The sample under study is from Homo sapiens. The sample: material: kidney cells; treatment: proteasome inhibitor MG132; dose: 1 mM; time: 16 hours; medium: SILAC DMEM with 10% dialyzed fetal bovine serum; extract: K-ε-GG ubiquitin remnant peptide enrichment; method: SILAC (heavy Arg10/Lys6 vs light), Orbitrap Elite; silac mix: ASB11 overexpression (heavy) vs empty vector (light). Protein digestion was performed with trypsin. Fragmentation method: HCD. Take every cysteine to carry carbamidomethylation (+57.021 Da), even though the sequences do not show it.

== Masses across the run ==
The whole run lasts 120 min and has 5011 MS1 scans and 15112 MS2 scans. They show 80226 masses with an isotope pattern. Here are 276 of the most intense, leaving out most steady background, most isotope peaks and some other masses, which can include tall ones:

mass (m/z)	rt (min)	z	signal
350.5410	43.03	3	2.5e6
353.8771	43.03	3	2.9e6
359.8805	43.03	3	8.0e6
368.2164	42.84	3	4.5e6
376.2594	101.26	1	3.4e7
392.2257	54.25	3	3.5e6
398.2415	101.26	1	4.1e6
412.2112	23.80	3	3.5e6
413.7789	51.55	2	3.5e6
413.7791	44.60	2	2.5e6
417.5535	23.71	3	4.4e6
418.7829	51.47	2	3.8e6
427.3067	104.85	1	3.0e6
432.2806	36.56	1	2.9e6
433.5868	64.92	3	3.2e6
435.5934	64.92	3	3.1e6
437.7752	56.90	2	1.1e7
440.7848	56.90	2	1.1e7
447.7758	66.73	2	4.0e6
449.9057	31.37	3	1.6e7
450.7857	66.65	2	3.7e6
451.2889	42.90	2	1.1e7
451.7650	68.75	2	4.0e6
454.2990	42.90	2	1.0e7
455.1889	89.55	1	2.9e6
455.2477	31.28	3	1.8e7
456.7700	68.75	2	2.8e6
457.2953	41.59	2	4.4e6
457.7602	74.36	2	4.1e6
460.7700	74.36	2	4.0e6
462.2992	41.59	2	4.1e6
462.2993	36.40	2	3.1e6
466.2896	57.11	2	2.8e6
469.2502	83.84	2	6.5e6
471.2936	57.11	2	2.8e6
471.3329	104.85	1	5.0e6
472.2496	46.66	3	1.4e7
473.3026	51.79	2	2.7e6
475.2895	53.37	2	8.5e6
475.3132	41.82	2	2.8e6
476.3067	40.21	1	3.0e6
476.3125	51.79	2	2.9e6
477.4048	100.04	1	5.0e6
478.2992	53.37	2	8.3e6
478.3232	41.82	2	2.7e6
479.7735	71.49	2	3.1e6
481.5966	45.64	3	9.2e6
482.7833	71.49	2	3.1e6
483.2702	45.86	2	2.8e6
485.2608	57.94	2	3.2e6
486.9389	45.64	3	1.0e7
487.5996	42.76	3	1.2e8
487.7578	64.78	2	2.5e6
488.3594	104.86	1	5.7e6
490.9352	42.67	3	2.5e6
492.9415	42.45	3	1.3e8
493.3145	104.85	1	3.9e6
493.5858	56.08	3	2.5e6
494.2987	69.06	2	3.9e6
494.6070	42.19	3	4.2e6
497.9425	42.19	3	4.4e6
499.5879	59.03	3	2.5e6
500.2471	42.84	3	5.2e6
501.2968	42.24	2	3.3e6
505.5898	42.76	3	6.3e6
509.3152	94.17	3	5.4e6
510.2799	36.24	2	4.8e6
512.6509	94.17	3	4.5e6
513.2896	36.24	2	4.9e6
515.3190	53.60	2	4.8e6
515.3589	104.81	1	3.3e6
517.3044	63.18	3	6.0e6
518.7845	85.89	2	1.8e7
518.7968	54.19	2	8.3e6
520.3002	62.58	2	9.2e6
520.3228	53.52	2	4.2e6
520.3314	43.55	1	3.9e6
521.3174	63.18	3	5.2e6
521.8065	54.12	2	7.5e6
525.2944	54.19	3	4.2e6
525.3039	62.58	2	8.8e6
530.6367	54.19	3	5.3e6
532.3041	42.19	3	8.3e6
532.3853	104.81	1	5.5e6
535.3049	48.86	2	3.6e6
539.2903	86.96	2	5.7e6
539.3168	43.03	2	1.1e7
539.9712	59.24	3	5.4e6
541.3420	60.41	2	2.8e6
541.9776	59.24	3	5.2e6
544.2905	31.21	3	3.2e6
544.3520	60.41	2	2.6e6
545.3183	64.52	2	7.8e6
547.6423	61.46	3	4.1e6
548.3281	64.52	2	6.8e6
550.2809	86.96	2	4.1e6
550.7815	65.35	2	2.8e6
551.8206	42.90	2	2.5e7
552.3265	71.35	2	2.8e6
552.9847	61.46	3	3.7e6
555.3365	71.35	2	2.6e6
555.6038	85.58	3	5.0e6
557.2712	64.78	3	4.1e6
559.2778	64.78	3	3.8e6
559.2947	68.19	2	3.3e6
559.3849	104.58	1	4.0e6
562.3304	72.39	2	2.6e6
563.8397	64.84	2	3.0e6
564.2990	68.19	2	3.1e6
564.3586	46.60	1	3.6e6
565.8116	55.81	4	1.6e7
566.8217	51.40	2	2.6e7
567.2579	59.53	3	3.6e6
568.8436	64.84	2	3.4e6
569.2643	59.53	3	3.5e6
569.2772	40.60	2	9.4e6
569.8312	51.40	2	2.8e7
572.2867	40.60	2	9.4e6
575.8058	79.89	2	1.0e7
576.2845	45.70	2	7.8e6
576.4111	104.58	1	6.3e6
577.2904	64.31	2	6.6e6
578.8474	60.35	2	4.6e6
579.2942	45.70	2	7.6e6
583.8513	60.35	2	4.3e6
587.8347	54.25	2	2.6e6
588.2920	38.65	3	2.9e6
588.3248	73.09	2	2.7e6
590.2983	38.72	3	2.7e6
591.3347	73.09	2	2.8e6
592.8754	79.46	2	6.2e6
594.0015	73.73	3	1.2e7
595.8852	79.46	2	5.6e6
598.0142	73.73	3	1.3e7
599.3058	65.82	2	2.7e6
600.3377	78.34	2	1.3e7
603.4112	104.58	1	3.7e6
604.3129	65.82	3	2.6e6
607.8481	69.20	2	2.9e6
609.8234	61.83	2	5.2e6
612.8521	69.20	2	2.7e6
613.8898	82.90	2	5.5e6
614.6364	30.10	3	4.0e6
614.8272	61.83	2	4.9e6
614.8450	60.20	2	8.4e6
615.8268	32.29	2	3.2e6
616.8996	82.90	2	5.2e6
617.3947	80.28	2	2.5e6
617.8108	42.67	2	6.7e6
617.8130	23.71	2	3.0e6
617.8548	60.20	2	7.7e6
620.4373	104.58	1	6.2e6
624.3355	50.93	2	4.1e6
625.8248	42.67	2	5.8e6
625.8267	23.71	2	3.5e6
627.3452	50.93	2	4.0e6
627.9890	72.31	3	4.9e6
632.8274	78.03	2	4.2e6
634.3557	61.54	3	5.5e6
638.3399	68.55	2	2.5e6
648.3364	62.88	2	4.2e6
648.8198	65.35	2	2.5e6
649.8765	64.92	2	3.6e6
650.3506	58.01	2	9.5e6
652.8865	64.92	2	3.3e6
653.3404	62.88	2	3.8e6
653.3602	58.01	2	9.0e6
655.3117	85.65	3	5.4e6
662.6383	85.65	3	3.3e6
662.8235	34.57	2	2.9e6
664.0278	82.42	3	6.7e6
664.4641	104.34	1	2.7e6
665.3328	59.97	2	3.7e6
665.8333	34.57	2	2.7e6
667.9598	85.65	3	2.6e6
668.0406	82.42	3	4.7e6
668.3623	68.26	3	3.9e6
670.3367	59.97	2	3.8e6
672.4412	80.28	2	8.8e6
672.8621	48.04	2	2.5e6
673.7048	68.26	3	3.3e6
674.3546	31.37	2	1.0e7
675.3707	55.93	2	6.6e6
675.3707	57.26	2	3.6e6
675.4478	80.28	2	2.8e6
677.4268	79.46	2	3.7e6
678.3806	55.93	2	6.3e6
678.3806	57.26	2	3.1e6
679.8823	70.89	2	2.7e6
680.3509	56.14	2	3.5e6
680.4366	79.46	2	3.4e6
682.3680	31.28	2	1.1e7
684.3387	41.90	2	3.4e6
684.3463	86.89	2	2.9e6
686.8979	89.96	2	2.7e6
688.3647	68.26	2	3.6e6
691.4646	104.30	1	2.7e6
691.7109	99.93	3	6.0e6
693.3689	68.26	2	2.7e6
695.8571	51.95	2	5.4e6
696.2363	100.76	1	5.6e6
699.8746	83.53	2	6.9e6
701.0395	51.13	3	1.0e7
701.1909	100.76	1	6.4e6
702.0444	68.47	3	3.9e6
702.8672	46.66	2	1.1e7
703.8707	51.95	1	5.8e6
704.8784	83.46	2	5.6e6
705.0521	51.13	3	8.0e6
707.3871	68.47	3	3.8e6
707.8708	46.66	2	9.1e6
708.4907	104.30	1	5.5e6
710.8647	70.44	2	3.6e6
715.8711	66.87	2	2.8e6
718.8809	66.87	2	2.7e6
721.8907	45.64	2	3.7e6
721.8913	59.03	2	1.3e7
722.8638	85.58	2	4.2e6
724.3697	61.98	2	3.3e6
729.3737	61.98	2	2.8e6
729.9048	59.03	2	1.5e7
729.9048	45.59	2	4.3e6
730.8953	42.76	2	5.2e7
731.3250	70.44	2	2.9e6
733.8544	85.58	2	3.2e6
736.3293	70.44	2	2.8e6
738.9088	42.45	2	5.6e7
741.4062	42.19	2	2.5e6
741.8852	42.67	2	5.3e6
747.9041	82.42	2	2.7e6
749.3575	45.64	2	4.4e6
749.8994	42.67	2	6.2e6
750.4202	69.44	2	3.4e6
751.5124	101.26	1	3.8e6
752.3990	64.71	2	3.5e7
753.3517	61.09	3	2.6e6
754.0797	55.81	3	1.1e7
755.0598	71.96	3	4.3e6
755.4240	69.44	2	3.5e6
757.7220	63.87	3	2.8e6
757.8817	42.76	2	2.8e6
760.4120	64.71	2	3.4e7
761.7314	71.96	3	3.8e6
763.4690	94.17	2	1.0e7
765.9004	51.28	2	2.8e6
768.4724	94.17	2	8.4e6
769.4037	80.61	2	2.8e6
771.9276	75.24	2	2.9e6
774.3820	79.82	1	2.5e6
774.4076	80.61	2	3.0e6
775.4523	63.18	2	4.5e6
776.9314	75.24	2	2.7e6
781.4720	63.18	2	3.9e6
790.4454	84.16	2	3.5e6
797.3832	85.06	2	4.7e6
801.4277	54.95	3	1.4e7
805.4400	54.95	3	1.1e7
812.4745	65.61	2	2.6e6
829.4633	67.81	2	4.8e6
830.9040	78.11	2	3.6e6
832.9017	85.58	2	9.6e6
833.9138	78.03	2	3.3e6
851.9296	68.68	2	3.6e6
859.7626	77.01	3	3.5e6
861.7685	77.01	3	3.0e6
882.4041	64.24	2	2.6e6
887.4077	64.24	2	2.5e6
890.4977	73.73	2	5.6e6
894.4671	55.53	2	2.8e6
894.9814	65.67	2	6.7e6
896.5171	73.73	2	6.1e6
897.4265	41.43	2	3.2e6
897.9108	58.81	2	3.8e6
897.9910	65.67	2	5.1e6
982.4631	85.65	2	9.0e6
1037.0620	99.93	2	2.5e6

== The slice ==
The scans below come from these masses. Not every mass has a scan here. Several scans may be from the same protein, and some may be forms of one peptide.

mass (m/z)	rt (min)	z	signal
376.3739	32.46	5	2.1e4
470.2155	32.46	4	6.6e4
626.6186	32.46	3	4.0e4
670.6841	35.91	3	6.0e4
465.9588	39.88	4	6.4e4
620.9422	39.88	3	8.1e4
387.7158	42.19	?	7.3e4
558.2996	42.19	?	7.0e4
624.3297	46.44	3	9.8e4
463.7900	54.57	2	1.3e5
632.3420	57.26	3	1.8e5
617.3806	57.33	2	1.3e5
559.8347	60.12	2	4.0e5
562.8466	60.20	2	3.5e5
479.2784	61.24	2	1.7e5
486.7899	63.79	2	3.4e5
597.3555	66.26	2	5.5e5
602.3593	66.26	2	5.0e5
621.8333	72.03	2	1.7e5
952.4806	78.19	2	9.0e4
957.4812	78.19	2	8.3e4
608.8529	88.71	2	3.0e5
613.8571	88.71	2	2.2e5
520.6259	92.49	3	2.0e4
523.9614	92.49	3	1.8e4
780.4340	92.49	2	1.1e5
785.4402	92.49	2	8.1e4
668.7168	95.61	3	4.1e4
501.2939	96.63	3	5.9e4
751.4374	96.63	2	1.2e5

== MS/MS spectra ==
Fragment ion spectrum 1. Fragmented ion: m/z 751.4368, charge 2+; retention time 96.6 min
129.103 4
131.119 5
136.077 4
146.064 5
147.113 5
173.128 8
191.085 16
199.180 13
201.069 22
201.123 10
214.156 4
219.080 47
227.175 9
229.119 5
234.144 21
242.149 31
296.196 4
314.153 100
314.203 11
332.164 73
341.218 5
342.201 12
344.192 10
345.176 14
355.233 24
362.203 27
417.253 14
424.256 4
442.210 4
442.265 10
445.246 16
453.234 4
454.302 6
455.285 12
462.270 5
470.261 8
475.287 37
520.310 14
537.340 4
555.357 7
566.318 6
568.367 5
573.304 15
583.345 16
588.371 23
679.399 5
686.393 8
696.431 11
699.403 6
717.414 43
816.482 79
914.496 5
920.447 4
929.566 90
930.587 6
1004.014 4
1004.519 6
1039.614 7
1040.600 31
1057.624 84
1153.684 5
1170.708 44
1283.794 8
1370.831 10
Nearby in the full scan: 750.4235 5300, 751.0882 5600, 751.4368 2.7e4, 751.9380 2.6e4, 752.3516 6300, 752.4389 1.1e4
Annotated peaks: y1 147.113; y2 234.144; y3 362.203; y4 475.287; y5 588.371; y6 717.414; y7 816.482; y8 929.566; y9 1057.624; y10 1170.708; y11 1283.794; y12 1370.831; b2 219.080; b3 332.164; b4 445.246; b5 573.304; b6 686.393; b8 914.496; y1-18 129.103; y3-18 344.192; y3-17 345.176; y6-18 699.403; y9-18 1039.614; y9-17 1040.600; y9-18(2+) 520.310; y10-17 1153.684; b2-18 201.069; b3-18 314.153; a2 191.085; a4 417.253; int SL-28 173.128; int LL-28 199.180; int SL 201.123; int LQ-28 214.156; int LL 227.175; int VE 229.119; int LQ 242.149; int SLL-18 296.196; int SLL 314.203; int QLV 341.218; int LVE 342.201; int LLQ 355.233; int SLLQ 442.265; int LQLV 454.302; int LVEI 455.285; int QLVE 470.261
Top hit: MSLLQLVEILQSK
How sure: 99%
Also possible: nothing close

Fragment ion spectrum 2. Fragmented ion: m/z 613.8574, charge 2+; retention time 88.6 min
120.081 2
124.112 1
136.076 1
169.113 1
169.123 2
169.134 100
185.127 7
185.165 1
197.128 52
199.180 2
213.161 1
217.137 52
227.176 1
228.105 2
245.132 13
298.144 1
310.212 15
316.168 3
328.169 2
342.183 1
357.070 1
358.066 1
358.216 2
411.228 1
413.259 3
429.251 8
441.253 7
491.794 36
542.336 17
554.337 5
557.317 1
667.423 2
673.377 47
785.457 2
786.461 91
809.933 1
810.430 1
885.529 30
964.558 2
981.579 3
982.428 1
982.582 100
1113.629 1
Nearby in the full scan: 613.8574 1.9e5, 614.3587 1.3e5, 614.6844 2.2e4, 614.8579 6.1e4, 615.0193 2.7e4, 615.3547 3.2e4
Annotated peaks: y1 185.127; y2 316.168; y3 429.251; y4 542.336; y5 673.377; y6 786.461; y7 885.529; y8 982.582; y8(2+) 491.794; y9 1113.629; y9(2+) 557.317; b2 245.132; b3 342.183; b4 441.253; b5 554.337; a2 217.137; a4 413.259; int PV-28 169.134; int VI-28 185.165; int PV 197.128; int II-28 199.180; int VI 213.161; int II 227.176; int PVI 310.212; int MPV 328.169; int IMI 358.216; int PVIMII 667.423
Top hit: LMPVIMIIMR[Label:13C(6)15N(4)]
How sure: 99%
Also possible: nothing close

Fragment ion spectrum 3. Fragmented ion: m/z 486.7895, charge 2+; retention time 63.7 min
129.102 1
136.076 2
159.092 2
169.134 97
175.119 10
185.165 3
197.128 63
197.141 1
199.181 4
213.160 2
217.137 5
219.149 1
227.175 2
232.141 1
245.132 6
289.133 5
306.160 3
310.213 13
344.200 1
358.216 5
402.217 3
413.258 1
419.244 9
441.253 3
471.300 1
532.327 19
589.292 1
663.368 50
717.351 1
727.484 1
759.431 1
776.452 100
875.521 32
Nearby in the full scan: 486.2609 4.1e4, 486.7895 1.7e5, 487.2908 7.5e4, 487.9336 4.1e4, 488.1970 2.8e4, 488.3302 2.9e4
Compared with scan 2, the neutral mass is about 254.14 Da lighter. Moved by the same mass: that scan's y3 to 175.119 (y1 here), y5 to 419.244 (y3 here), y6 to 532.327 (y4 here).
Annotated peaks: y1 175.119; y2 306.160; y3 419.244; y4 532.327; y5 663.368; y6 776.452; y7 875.521; b2 197.128; b3 310.213; b4 441.253; y2-17 289.133; y3-17 402.217; y6-17 759.431; a2 169.134; a4 413.258; int VI-28 185.165; int II-28 199.181; int VI 213.160; int IM-28 217.137; int II 227.175; int IM 245.132; int VIM 344.200; int IMI 358.216; int IMII 471.300
Top hit: PVIMIIMR
How sure: 99%
Also possible: nothing close

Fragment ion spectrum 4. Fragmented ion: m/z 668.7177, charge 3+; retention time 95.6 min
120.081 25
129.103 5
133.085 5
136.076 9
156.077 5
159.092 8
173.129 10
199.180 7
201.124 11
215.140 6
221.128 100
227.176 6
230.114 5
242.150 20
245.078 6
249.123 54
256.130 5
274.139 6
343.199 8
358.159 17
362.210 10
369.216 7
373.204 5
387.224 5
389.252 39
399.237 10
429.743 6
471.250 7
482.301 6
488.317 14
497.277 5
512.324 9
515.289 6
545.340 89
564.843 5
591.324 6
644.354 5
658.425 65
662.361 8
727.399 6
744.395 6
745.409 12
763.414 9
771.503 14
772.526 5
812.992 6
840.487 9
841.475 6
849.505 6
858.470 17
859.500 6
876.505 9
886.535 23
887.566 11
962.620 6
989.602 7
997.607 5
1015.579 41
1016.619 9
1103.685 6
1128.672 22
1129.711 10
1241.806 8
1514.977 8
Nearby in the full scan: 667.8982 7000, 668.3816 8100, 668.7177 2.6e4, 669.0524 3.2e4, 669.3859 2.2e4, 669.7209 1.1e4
Annotated peaks: y2 389.252; y3 488.317; y4 545.340; y5 658.425; y6 771.503; y7 886.535; y8 1015.579; y9 1128.672; y9(2+) 564.843; b2 249.123; b3 362.210; b5 591.324; b6 662.361; b7 763.414; b8 876.505; b9 989.602; y1-18 129.103; y8-18 997.607; y14-18(2+) 812.992; b6-18 644.354; b7-18 745.409; b8-18 858.470; a2 221.128; int LI-28 199.180; int TL 215.140; int LI 227.176; int QT 230.114; int LQ 242.150; int ED 245.078; int TAT-18 256.130; int TAT 274.139; int LQT 343.199; int IED 358.159; int TATL 387.224; int GVK[GG] 399.237; int LIED 471.250; int LGVK[GG] 512.324; immonium F 120.081
Top hit: TFLQTATLIEDILGVK[GG]K
How sure: 98%
Also possible: nothing close

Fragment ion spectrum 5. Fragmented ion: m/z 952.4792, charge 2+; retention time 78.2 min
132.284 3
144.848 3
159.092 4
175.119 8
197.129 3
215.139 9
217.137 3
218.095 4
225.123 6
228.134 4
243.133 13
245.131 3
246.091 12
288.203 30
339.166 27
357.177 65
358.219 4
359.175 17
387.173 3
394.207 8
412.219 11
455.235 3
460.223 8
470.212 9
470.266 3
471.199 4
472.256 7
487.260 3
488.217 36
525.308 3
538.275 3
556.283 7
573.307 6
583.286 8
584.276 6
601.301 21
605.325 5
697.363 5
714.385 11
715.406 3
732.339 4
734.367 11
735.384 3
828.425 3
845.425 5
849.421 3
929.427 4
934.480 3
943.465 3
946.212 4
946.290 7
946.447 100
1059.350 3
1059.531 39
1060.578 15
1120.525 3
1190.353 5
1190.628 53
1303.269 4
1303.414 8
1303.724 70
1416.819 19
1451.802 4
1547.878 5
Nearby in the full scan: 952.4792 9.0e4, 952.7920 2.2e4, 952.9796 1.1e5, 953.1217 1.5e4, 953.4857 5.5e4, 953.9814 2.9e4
Annotated peaks: y1 175.119; y2 288.203; y5 605.325; y6 734.367; y8 946.447; y9 1059.531; b2 243.133; b3 357.177; b4 488.217; b5 601.301; b6 714.385; b7 845.425; y8-17 929.427; b2-18 225.123; b3-18 339.166; b5-18 583.286; b5-17 584.276; b6-17 697.363; a2 215.139; a4 460.223; a5 573.307; prec-18(2+) 943.465; int MI-28 217.137; int NM-28 218.095; int LN 228.134; int MI 245.131; int NM 246.091; int MII 358.219; int LNM 359.175; int LNMI 472.256
Top hit: ELNMIIMLPDETTDLR
How sure: 99%
Also possible: nothing close

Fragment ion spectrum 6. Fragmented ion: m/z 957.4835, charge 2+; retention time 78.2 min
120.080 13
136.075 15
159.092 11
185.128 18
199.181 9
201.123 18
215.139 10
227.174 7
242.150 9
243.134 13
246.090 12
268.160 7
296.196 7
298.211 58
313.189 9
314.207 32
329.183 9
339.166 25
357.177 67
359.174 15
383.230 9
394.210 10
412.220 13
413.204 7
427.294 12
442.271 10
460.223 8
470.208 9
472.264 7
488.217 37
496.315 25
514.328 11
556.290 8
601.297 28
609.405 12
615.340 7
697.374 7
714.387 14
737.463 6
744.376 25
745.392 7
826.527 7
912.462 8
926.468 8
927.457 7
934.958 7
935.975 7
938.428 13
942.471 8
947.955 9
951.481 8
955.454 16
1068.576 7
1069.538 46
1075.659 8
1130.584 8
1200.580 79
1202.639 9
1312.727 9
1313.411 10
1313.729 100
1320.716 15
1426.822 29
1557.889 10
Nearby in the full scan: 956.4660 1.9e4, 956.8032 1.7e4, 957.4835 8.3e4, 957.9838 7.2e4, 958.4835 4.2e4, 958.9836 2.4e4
Compared with scan 5, this peptide measures about 10.01 Da heavier. Shared peaks include that scan's b2, b3, b4, b5 and b6. Moved by the same mass: that scan's y1 to 185.128, y2 to 298.211, y5 to 615.340, y6 to 744.376, y9 to 1069.538.
Annotated peaks: y1 185.128; y2 298.211; y5 615.340; y6 744.376; y9 1069.538; y10 1200.580; b2 243.134; b3 357.177; b4 488.217; b5 601.297; b6 714.387; b3-18 339.166; b4-18 470.208; a2 215.139; a3 329.183; a4 460.223; int II-28 199.181; int II 227.174; int NM 246.090; int LNM 359.174; int LNMI 472.264; y6 13C 745.392
Top hit: ELNMIIMLPDETTDLR[Label:13C(6)15N(4)]
How sure: 99%
Also possible: nothing close

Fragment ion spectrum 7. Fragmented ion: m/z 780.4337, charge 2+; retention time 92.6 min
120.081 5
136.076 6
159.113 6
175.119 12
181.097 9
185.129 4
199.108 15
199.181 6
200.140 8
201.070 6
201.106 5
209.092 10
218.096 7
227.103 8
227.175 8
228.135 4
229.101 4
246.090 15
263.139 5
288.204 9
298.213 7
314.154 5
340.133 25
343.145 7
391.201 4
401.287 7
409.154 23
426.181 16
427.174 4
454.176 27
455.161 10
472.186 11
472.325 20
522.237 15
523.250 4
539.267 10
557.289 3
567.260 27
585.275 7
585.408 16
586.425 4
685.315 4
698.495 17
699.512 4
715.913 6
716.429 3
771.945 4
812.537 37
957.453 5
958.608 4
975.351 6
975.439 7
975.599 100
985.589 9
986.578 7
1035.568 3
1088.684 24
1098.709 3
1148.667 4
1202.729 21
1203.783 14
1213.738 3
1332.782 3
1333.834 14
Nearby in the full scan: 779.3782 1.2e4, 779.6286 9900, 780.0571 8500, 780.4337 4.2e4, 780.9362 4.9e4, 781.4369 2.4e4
Annotated peaks: y1 175.119; y2 288.204; y3 401.287; y4 472.325; y5 585.408; y6 698.495; y7 812.537; y8 975.599; y9 1088.684; y10 1202.729; y12(2+) 715.913; b2 227.103; b4 472.186; b5 585.275; b2-18 209.092; b3-18 340.133; b4-18 454.176; b4-17 455.161; b5-18 567.260; b8-18 957.453; a2 199.108; int IA 185.129; int LI-28 199.181; int NI-28 200.140; int PM-28 201.106; int MN-28 218.096; int LI 227.175; int NI 228.135; int PM 229.101; int MN 246.090; int LIA 298.213; int PMN 343.145; int NIY 391.201; int MNIY 522.237; immonium Y 136.076; int MNIY 13C 523.250
Top hit: EPMNIYNLIAIIR
How sure: 99%
Also possible: nothing close

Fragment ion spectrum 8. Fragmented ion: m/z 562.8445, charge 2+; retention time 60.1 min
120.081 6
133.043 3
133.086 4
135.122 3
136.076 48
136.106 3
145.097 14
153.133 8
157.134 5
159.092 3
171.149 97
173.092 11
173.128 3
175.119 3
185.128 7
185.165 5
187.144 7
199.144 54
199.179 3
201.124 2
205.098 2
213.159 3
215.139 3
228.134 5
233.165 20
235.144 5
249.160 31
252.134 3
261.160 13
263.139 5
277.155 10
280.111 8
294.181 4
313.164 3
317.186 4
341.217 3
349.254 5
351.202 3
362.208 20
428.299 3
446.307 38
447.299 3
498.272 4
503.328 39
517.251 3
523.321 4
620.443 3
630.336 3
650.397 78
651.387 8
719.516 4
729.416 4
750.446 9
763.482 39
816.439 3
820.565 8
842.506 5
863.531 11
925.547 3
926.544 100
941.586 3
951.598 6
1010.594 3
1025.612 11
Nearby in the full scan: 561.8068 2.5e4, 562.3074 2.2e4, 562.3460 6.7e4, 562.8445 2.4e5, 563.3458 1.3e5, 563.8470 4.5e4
Annotated peaks: y1 153.133; y3 349.254; y4 446.307; y5 503.328; y6 650.397; y7 763.482; y8 926.544; y9 1025.612; b2 199.144; b3 362.208; y1-18 135.122; y1-17 136.106; y4-18 428.299; y6-17(2+) 317.186; a2 171.149; int FG 205.098; int IF-28 233.165; int VY-28 235.144; int YI-28 249.160; int GPP 252.134; int IF 261.160; int VY 263.139; int YI 277.155; int PPV 294.181; int GPPV 351.202; immonium F 120.081; immonium Y 136.076
Top hit: VVYIFGPPVK[Label:13C(6)]
How sure: 99%
Also possible: nothing close

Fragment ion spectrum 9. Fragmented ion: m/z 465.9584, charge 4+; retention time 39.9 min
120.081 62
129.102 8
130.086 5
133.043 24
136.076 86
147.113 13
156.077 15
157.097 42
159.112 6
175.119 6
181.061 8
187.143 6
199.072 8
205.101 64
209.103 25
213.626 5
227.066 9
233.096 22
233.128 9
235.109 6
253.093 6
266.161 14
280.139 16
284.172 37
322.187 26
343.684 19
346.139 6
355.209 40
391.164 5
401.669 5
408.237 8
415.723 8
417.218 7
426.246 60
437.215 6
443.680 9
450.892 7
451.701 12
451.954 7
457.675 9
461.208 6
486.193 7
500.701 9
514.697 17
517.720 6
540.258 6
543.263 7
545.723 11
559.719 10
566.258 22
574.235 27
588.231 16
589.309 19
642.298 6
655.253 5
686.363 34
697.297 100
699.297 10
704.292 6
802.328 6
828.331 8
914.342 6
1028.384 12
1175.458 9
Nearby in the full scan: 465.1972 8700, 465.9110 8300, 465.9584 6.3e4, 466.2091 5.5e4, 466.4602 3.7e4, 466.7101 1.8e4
Annotated peaks: y1 147.113; y2 284.172; y3 355.209; y4 426.246; y4(2+) 213.626; y5 589.309; y6 686.363; y6(2+) 343.684; y7(2+) 417.218; y9(2+) 543.263; b2 227.066; b7 1028.384; b7(2+) 514.697; b8 1175.458; b8(2+) 588.231; y1-18 129.102; y1-17 130.086; y2-18 266.161; y4-18 408.237; a2 199.072; a3 346.139; int AH 209.103; int YA 235.109; int DH 253.093; int AAH 280.139; int PYAAH 540.258; int K[GG]DHF 642.298; int CK[GG]DH 655.253; immonium F 120.081; immonium C(cam) 133.043; immonium Y 136.076
Top hit: [Gln->pyro-Glu]-QDFCK[GG]DHFPYAAHK
How sure: 99%
Also possible: nothing close

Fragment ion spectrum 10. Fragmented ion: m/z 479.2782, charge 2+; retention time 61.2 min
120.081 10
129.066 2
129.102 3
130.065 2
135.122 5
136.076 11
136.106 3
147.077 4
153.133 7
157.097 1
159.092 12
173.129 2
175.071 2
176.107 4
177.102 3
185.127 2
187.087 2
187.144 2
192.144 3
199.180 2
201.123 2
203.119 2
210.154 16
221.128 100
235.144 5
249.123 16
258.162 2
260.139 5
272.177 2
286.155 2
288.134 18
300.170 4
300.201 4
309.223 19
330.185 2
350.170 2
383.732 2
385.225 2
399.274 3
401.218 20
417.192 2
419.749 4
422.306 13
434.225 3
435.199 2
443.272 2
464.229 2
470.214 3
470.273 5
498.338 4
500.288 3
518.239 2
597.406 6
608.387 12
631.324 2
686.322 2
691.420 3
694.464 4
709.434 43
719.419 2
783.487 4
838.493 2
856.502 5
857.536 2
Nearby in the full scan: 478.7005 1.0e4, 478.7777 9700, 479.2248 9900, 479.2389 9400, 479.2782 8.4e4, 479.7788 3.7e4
Annotated peaks: y1 153.133; y2 210.154; y3 309.223; y4 422.306; y5 608.387; y6 709.434; y7 856.502; b2 249.123; b3 350.170; y1-18 135.122; y1-17 136.106; y2-18 192.144; y6-18 691.420; y7-18 838.493; y7-18(2+) 419.749; b4-18 518.239; b5-18 631.324; a2 221.128; prec-18(2+) 470.273; int VG-28 129.102; int VG 157.097; int TW-28 260.139; int WL-28 272.177; int TW 288.134; int WL 300.170; int TWL 401.218; int FTW-18 417.192; int FTW 435.199; int TWLV 500.288; immonium F 120.081; immonium W 159.092
Top hit: TFTWLVGK[Label:13C(6)]
How sure: 99%
Also possible: nothing close

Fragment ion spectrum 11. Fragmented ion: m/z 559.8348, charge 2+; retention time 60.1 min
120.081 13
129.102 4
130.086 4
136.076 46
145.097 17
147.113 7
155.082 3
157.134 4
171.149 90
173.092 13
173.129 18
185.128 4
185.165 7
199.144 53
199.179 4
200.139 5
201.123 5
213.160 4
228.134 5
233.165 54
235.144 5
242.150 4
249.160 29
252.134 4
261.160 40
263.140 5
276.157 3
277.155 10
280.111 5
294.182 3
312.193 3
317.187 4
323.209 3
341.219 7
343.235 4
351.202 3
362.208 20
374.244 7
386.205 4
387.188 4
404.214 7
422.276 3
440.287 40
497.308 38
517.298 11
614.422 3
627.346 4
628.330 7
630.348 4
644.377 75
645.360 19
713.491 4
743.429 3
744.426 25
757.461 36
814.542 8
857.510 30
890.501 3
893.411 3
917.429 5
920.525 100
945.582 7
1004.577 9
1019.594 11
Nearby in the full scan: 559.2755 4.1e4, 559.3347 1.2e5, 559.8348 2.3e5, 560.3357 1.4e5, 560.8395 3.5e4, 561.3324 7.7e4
Compared with scan 8, the neutral mass is about 6.02 Da lighter. The peaks in common include that scan's b2 and b3. Moved by the same mass: that scan's y1 to 147.113, y3 to 343.235, y4 to 440.287, y5 to 497.308, y6 to 644.377.
Annotated peaks: y1 147.113; y3 343.235; y4 440.287; y5 497.308; y5(2+) 249.160; y6 644.377; y7 757.461; y8 920.525; y9 1019.594; b2 199.144; b3 362.208; y1-18 129.102; y1-17 130.086; y4-18 422.276; y6-17 627.346; a2 171.149; int GP 155.082; int IF-28 233.165; int VY-28 235.144; int GPP 252.134; int IF 261.160; int VY 263.140; int YI 277.155; int PPV 294.182; int GPPV 351.202; immonium F 120.081; immonium Y 136.076
Top hit: VVYIFGPPVK
How sure: 99%
Also possible: nothing close

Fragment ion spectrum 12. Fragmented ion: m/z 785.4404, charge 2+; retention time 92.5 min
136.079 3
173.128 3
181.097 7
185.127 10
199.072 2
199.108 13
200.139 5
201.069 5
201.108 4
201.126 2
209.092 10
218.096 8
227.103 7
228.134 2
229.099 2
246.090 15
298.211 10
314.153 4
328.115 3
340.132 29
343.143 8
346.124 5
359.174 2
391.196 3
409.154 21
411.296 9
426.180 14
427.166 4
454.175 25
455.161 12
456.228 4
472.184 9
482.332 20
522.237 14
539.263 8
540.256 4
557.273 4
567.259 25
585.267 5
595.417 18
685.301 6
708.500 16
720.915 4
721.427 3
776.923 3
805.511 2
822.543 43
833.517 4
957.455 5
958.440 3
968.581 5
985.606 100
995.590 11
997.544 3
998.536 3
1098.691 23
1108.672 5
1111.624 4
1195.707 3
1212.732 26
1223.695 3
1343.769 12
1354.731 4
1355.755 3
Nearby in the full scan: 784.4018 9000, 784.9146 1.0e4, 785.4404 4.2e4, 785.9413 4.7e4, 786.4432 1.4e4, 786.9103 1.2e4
Against scan 7, this peptide measures about 10.01 Da heavier. Recurring here: scan 7's b2, b4 and b5. Shifted by that mass: that scan's y1 to 185.127, y2 to 298.211, y3 to 411.296, y4 to 482.332, y5 to 595.417.
Annotated peaks: y1 185.127; y2 298.211; y3 411.296; y4 482.332; y5 595.417; y6 708.500; y7 822.543; y8 985.606; y9 1098.691; y10 1212.732; y11 1343.769; y12(2+) 720.915; b2 227.103; b4 472.184; b5 585.267; y7-17 805.511; y8-17 968.581; y10-17 1195.707; b2-18 209.092; b3-18 340.132; b4-18 454.175; b4-17 455.161; b5-18 567.259; b8-18 957.455; b8-17 958.440; a2 199.108; a5 557.273; prec-17(2+) 776.923; int NI-28 200.139; int PM-28 201.108; int MN-28 218.096; int NI 228.134; int PM 229.099; int MN 246.090; int PMN 343.143; int MNI 359.174; int NIY 391.196; int PMNI 456.228; int MNIY 522.237; y12(2+) 13C 721.427
Top hit: EPMNIYNLIAIIR[Label:13C(6)15N(4)]
How sure: 99%
Also possible: nothing close

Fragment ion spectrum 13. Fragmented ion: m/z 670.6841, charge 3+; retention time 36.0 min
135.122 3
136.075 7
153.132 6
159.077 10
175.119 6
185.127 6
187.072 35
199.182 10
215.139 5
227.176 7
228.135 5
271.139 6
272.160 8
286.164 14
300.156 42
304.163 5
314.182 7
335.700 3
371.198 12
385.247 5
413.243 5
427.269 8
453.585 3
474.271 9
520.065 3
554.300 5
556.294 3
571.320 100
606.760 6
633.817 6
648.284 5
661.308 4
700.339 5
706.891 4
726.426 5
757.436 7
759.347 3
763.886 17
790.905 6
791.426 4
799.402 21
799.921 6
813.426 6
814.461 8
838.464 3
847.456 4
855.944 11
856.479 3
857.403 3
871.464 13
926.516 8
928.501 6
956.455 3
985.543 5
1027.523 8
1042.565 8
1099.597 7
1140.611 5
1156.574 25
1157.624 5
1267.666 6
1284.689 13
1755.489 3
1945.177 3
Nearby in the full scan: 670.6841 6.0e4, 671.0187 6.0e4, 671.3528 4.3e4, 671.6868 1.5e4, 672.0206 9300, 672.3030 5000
Annotated peaks: y1 175.119; y2 304.163; y4 474.271; y5 571.320; y5(2+) 286.164; y6(2+) 335.700; y7 757.436; y8 814.461; y9 871.464; y10 928.501; y14 1156.574; y16(2+) 763.886; y17(2+) 799.402; y18(2+) 855.944; b2 187.072; b3 300.156; b4 413.243; b6 726.426; y5-17 554.300; y15-18(2+) 633.817; y17-17(2+) 790.905; y18-17(2+) 847.456; a2 159.077; a3 272.160; a4 385.247; int IA 185.127; int II-28 199.182; int II 227.176; int AK[GG] 314.182; int IAK[GG] 427.269
Top hit: GEIIAK[GG]QGGGGGGGSVPGIER
How sure: 99%
Also possible: nothing close

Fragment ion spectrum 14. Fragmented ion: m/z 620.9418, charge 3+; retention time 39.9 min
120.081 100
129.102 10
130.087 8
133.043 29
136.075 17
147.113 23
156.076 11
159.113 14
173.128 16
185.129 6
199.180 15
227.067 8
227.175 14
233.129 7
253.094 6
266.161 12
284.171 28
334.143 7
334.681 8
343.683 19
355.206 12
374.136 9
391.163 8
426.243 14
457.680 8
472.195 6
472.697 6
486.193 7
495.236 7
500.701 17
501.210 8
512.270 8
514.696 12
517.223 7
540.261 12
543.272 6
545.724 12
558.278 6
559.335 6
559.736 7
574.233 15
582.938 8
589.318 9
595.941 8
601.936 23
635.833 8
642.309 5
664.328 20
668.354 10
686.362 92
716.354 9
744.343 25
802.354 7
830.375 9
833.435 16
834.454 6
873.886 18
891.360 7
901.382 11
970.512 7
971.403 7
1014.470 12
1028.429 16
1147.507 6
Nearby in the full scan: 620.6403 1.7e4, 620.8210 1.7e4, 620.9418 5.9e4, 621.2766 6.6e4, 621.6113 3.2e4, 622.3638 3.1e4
Same neutral mass as scan 9, at another charge and at about the same time. The peaks in common include that scan's y1, y2, y3, y4, y5, y6, y6(2+) and y9(2+).
Annotated peaks: y1 147.113; y2 284.171; y3 355.206; y4 426.243; y5 589.318; y6 686.362; y6(2+) 343.683; y7 833.435; y8 970.512; y9(2+) 543.272; y10(2+) 664.328; y11(2+) 744.343; b2 227.067; b3 374.136; b7(2+) 514.696; y1-18 129.102; y1-17 130.087; y2-18 266.161; int DH 253.094; int K[GG]DH 495.236; int PYAAH 540.261; int K[GG]DHF 642.309; immonium F 120.081; immonium C(cam) 133.043; immonium Y 136.075
Top hit: [Gln->pyro-Glu]-QDFCK[GG]DHFPYAAHK
How sure: 99%
Also possible: nothing close

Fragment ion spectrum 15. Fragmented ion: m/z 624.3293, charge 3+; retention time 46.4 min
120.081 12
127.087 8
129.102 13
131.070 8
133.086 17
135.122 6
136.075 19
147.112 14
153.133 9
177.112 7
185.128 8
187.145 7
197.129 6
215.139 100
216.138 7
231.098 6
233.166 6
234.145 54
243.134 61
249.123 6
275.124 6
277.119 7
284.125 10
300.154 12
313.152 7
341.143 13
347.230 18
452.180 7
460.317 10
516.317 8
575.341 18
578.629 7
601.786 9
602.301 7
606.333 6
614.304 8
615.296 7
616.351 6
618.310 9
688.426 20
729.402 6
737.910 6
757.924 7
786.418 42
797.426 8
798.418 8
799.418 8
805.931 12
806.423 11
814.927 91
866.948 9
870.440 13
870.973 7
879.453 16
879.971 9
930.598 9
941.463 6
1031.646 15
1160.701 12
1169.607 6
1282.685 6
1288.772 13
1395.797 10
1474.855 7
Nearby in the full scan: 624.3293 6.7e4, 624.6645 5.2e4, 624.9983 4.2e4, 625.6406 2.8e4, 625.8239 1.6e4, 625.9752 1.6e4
Annotated peaks: y1 147.112; y2 234.145; y3 347.230; y4 460.317; y5 575.341; y6 688.426; y8(2+) 516.317; y12(2+) 737.910; y13(2+) 786.418; y14(2+) 814.927; y15(2+) 879.453; b2 243.134; b3 300.154; y1-18 129.102; y2-18 216.138; y14-18(2+) 805.931; y14-17(2+) 806.423; y15-18(2+) 870.440; a2 215.139; int ET 231.098; int EGP 284.125; int EGPG 341.143
Top hit: LEGPGEQETK[GG]LDLISK
How sure: 99%
Also possible: nothing close

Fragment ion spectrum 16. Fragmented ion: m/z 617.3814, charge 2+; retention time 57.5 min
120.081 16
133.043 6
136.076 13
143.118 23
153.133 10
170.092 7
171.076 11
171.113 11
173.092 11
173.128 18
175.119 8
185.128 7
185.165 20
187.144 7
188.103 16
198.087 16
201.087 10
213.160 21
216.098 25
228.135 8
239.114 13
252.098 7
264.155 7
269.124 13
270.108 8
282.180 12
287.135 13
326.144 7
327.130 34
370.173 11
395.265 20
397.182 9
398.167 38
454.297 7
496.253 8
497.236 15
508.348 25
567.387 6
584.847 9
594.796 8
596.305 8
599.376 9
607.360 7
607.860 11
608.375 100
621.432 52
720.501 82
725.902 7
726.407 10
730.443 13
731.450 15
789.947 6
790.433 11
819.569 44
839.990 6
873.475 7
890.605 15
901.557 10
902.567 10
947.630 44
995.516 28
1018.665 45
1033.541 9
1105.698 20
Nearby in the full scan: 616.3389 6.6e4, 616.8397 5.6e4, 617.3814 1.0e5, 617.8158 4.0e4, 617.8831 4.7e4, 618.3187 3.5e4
Annotated peaks: y1 185.128; y2 282.180; y3 395.265; y4 508.348; y5 621.432; y6 720.501; y7 819.569; y8 890.605; y9 947.630; y10 1018.665; y11 1105.698; b2 216.098; b3 287.135; b2-18 198.087; b3-18 269.124; b3-17 270.108; b4-18 326.144; b4-17 327.130; b5-18 397.182; b5-17 398.167; b6-18 496.253; b6-17 497.236; b7-17 596.305; a2 188.103; prec-18(2+) 608.375; int AV-28 143.118; int AV 171.113; int VI-28 185.165; int VI 213.160; int GAV 228.135
Top hit: QSAGAVVIILPR[Label:13C(6)15N(4)]
How sure: 99%
Also possible: nothing close

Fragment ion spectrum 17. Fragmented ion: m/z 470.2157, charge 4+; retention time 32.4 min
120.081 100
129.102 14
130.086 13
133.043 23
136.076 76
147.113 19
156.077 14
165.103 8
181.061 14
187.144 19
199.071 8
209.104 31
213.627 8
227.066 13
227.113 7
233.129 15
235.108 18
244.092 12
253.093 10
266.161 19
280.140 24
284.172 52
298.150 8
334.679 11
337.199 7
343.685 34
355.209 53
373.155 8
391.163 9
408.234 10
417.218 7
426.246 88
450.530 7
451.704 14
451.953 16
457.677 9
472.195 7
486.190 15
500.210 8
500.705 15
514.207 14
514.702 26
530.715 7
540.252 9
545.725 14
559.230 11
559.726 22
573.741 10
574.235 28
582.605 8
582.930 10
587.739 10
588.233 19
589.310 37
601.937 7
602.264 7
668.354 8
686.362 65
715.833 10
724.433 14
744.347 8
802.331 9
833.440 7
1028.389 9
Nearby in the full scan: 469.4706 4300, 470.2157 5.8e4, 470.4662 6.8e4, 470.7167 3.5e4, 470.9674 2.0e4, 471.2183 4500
Relative to scan 9, the neutral mass is about 17.03 Da heavier. Recurring here: that scan's y2, y3, y4, y4(2+), y5, y6, y6(2+) and y7(2+). Moved by the same mass: scan 9's b2 to 244.092.
Annotated peaks: y1 147.113; y2 284.172; y3 355.209; y4 426.246; y4(2+) 213.627; y5 589.310; y6 686.362; y6(2+) 343.685; y7(2+) 417.218; y11(2+) 744.347; b2 244.092; b3 391.163; y1-18 129.102; y1-17 130.086; y2-18 266.161; y3-18 337.199; y4-18 408.234; b2-17 227.066; b3-18 373.155; b7-17 1028.389; b7-18(2+) 514.207; b7-17(2+) 514.702; b8-18(2+) 587.739; b8-17(2+) 588.233; int AH 209.104; int YA 235.108; int DH 253.093; int AAH 280.140; int PYAAH 540.252; immonium F 120.081; immonium C(cam) 133.043; immonium Y 136.076
Top hit: QDFCK[GG]DHFPYAAHK
How sure: 99%
Also possible: nothing close

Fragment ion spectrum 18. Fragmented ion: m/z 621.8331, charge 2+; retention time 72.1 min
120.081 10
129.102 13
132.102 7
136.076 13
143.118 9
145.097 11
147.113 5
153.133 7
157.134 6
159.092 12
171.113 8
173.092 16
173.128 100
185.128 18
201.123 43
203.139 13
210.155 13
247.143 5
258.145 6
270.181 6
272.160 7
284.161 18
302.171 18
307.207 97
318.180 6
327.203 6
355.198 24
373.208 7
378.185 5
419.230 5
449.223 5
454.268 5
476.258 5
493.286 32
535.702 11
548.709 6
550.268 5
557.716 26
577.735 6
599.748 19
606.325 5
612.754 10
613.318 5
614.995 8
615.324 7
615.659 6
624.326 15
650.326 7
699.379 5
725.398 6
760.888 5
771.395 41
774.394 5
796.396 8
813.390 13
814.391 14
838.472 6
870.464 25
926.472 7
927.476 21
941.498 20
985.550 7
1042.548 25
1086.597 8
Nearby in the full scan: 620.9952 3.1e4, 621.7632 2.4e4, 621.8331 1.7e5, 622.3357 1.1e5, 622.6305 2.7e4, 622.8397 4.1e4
Annotated peaks: y1 153.133; y2 210.155; y3 307.207; y4 493.286; y5 624.326; y6 771.395; y7 870.464; y8 941.498; y9 1042.548; b2 201.123; b3 302.171; b4 373.208; y4-17 476.258; b3-18 284.161; b4-18 355.198; b5-18 454.268; a2 173.128; prec-17(2+) 613.318; int AV-28 143.118; int TA-28 145.097; int AV 171.113; int TA 173.092; int VF 247.143; int TAV 272.160; int AVF 318.180; int VFM 378.185; int TAVF 419.230; int AVFM 449.223; immonium F 120.081; immonium W 159.092
Top hit: SLTAVFMWPGK[Label:13C(6)]
How sure: 99%
Also possible: nothing close

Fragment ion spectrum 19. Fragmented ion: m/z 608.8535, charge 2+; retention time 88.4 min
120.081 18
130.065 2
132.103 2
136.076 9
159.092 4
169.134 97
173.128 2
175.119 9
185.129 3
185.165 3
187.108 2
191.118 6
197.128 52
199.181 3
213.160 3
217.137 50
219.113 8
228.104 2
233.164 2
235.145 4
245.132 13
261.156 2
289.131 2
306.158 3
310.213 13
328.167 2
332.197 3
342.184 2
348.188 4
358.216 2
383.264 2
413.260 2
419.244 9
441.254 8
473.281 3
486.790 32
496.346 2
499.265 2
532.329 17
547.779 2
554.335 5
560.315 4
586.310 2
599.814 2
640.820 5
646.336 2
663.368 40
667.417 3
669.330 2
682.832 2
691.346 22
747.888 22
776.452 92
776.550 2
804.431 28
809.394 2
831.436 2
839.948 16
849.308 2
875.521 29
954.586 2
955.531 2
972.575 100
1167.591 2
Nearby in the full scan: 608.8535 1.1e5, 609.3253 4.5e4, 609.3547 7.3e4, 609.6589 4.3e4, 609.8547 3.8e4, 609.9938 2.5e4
Compared with scan 2, this peptide measures about 10.01 Da lighter. Shared peaks include scan 2's b2, b3, b4 and b5. Moved by the same mass: that scan's y1 to 175.119, y2 to 306.158, y3 to 419.244, y4 to 532.329, y5 to 663.368.
Annotated peaks: y1 175.119; y2 306.158; y3 419.244; y4 532.329; y5 663.368; y6 776.452; y7 875.521; y8 972.575; y8(2+) 486.790; b2 245.132; b3 342.184; b4 441.254; b5 554.335; y2-17 289.131; y5-17 646.336; a2 217.137; a4 413.260; int PV-28 169.134; int VI-28 185.165; int PV 197.128; int VI 213.160; int PVI 310.213; int MPV 328.167; int IMI 358.216; int PVIMII 667.417
Top hit: LMPVIMIIMR
How sure: 99%
Also possible: nothing close

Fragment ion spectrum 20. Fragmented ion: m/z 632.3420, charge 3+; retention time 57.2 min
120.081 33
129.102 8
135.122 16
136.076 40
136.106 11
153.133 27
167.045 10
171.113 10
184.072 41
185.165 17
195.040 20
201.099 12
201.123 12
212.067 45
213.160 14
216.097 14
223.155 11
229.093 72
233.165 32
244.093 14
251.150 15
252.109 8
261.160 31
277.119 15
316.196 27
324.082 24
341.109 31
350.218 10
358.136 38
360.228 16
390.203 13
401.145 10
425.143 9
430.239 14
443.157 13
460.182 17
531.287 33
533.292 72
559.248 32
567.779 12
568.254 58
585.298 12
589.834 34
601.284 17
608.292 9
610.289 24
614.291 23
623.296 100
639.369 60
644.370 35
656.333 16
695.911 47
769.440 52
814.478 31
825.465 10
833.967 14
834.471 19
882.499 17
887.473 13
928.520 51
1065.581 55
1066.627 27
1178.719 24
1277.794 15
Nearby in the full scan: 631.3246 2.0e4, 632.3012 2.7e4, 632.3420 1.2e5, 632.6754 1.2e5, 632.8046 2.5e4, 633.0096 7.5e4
Annotated peaks: y1 153.133; y2 316.196; y3 430.239; y4 531.287; y5 644.370; y7 814.478; y8 928.520; y9 1065.581; y9(2+) 533.292; y10(2+) 589.834; y11(2+) 639.369; y12(2+) 695.911; y13(2+) 769.440; y14(2+) 833.967; b2 229.093; b3 358.136; y1-18 135.122; y1-17 136.106; b2-17 212.067; b3-17 341.109; a2 201.099; int GI 171.113; int IV-28 185.165; int IV 213.160; int TN 216.097; int IH-28 223.155; int FI-28 233.165; int NE 244.093; int IH 251.150; int HN 252.109; int FI 261.160; int EF 277.119; int VIH 350.218; int FIV 360.228; int EFI 390.203; immonium F 120.081; immonium Y 136.076; y14(2+) 13C 834.471
Top hit: NNEFIVIHNGIITNYK[Label:13C(6)]
How sure: 99%
Also possible: nothing close

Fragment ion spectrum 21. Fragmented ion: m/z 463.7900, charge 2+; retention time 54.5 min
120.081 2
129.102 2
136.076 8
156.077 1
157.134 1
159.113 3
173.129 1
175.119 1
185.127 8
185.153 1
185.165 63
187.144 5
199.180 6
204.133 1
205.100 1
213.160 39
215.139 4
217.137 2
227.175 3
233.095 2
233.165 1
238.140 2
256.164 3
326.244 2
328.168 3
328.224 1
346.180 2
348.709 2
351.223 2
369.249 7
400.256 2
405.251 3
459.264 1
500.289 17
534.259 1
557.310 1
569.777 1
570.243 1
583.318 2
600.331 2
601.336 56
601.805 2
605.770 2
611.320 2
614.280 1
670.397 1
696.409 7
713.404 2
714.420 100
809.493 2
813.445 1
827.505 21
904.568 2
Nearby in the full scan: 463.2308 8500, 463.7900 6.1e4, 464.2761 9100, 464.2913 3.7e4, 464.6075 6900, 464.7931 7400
Annotated peaks: y1 185.127; y2 256.164; y3 369.249; y4 500.289; y5 601.336; y6 714.420; y7 827.505; b2 213.160; b3 326.244; y6-18 696.409; y6-18(2+) 348.709; y7-18 809.493; y7-18(2+) 405.251; a2 185.165; int LT-28 187.144; int LL-28 199.180; int TM-28 205.100; int LT 215.139; int LL 227.175; int TM 233.095; int LTM-18 328.168; int LLT 328.224; int LTM 346.180; int LLTM 459.264
Top hit: VLLTMIAR[Label:13C(6)15N(4)]
How sure: 99%
Also possible: nothing close

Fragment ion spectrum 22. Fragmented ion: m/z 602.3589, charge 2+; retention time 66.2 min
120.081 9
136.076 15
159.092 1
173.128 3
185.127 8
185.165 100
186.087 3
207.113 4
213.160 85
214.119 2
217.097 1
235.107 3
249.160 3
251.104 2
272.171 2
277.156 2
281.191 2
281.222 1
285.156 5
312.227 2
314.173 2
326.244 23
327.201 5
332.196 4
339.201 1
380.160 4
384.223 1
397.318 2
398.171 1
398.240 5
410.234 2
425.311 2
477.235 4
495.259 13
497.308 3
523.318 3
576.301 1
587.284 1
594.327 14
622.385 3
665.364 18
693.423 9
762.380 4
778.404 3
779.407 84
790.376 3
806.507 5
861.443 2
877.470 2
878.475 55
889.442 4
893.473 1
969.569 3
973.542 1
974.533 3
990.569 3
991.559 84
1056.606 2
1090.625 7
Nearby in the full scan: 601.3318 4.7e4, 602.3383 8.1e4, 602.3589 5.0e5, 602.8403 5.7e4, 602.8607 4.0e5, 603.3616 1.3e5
Annotated peaks: y1 185.127; y2 332.196; y3 495.259; y4 594.327; y5 665.364; y6 779.407; y7 878.475; y8 991.559; y9 1090.625; b2 213.160; b3 326.244; b4 425.311; y6-17 762.380; y7-17 861.443; y8-17 974.533; a2 185.165; a4 397.318; int NA 186.087; int VN 214.119; int VNA 285.156; int VLV 312.227; int LVN 327.201; int VNAV 384.223; int LVNA 398.240; immonium F 120.081; immonium Y 136.076
Top hit: LVLVNAVYFR[Label:13C(6)15N(4)]
How sure: 99%
Also possible: nothing close

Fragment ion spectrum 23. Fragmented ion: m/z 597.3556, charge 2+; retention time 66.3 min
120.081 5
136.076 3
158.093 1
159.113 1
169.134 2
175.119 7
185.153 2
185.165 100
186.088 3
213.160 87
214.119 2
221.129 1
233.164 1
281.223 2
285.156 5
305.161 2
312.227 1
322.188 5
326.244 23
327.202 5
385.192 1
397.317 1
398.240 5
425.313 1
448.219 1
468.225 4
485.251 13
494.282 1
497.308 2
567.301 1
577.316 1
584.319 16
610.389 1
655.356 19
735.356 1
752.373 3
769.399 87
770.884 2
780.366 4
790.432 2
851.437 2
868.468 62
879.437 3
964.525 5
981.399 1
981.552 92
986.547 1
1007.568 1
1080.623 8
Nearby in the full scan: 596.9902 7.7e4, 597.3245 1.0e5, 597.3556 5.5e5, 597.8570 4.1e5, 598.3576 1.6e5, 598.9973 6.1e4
Compared with scan 22, the neutral mass is about 10.01 Da lighter. Recurring here: that scan's b2, b3 and b4. Shifted by that mass: scan 22's y1 to 175.119, y2 to 322.188, y3 to 485.251, y4 to 584.319, y5 to 655.356.
Annotated peaks: y1 175.119; y2 322.188; y3 485.251; y4 584.319; y5 655.356; y6 769.399; y7 868.468; y8 981.552; y9 1080.623; b2 213.160; b3 326.244; b4 425.313; b6 610.389; y1-17 158.093; y2-17 305.161; y3-17 468.225; y6-17 752.373; y7-17 851.437; y8-17 964.525; a2 185.165; a4 397.317; int NA 186.088; int VN 214.119; int VNA 285.156; int VLV 312.227; int LVN 327.202; int LVNA 398.240; int NAVY 448.219; immonium F 120.081; immonium Y 136.076
Top hit: LVLVNAVYFR
How sure: 99%
Also possible: nothing close

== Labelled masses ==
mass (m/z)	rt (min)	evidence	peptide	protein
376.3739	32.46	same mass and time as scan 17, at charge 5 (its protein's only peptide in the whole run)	QDFCK[GG]DHFPYAAHK	ZFAND2A (rests on one peptide)
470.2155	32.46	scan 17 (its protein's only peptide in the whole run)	QDFCK[GG]DHFPYAAHK	ZFAND2A (rests on one peptide)
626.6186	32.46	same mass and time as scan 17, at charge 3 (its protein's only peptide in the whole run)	QDFCK[GG]DHFPYAAHK	ZFAND2A (rests on one peptide)
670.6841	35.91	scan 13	GEIIAK[GG]QGGGGGGGSVPGIER	HNRNPM
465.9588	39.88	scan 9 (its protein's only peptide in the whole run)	[Gln->pyro-Glu]-QDFCK[GG]DHFPYAAHK	ZFAND2A (rests on one peptide)
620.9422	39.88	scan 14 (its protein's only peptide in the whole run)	[Gln->pyro-Glu]-QDFCK[GG]DHFPYAAHK	ZFAND2A (rests on one peptide)
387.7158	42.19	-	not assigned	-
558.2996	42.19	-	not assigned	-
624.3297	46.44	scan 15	LEGPGEQETK[GG]LDLISK	SLC29A1
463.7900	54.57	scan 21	VLLTMIAR[Label:13C(6)15N(4)]	SEC22B
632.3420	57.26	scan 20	NNEFIVIHNGIITNYK[Label:13C(6)]	GFPT1
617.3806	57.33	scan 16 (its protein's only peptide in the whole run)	QSAGAVVIILPR[Label:13C(6)15N(4)]	NCLN (rests on one peptide)
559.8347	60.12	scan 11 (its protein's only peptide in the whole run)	VVYIFGPPVK	GMPS (rests on one peptide)
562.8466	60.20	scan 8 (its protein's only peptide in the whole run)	VVYIFGPPVK[Label:13C(6)]	GMPS (rests on one peptide)
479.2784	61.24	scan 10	TFTWLVGK[Label:13C(6)]	MYO1C
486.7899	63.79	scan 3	PVIMIIMR	GFPT1
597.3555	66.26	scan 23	LVLVNAVYFR	SERPINB6
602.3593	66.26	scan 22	LVLVNAVYFR[Label:13C(6)15N(4)]	SERPINB6
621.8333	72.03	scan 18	SLTAVFMWPGK[Label:13C(6)]	SLC29A1
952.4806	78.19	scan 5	ELNMIIMLPDETTDLR	SERPINB6
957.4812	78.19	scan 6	ELNMIIMLPDETTDLR[Label:13C(6)15N(4)]	SERPINB6
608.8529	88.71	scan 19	LMPVIMIIMR	GFPT1
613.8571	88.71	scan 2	LMPVIMIIMR[Label:13C(6)15N(4)]	GFPT1
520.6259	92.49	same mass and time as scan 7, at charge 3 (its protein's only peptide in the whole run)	EPMNIYNLIAIIR	BICD2 (rests on one peptide)
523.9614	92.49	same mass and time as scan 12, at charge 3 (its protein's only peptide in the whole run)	EPMNIYNLIAIIR[Label:13C(6)15N(4)]	BICD2 (rests on one peptide)
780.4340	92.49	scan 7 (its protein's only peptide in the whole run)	EPMNIYNLIAIIR	BICD2 (rests on one peptide)
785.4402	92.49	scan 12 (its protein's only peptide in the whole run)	EPMNIYNLIAIIR[Label:13C(6)15N(4)]	BICD2 (rests on one peptide)
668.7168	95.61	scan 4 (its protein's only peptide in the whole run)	TFLQTATLIEDILGVK[GG]K	TRPC4AP (rests on one peptide)
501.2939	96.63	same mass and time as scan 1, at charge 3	MSLLQLVEILQSK	MYO1C
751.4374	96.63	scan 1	MSLLQLVEILQSK	MYO1C

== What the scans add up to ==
- Scans 1 and 10: 2 peptides of Unconventional myosin-Ic (MYO1C, O00159). These scans cover residues 389-396 and 606-618 of its 1063 residues.
- Scans 2, 3, 19 and 20: 3 peptides of Glutamine--fructose-6-phosphate aminotransferase [isomerizing] 1 (GFPT1, Q06210). These scans cover residues 115-130 and 604-613 of its 699 residues.
- Scans 5, 6, 22 and 23: 2 peptides of Serpin B6 (SERPINB6, P35237). These scans cover residues 161-170 and 227-242 of its 376 residues.
- Scans 15 and 18: 2 peptides of Equilibrative nucleoside transporter 1 (SLC29A1, Q99808). These scans cover residues 240-255 and 346-356 of its 456 residues.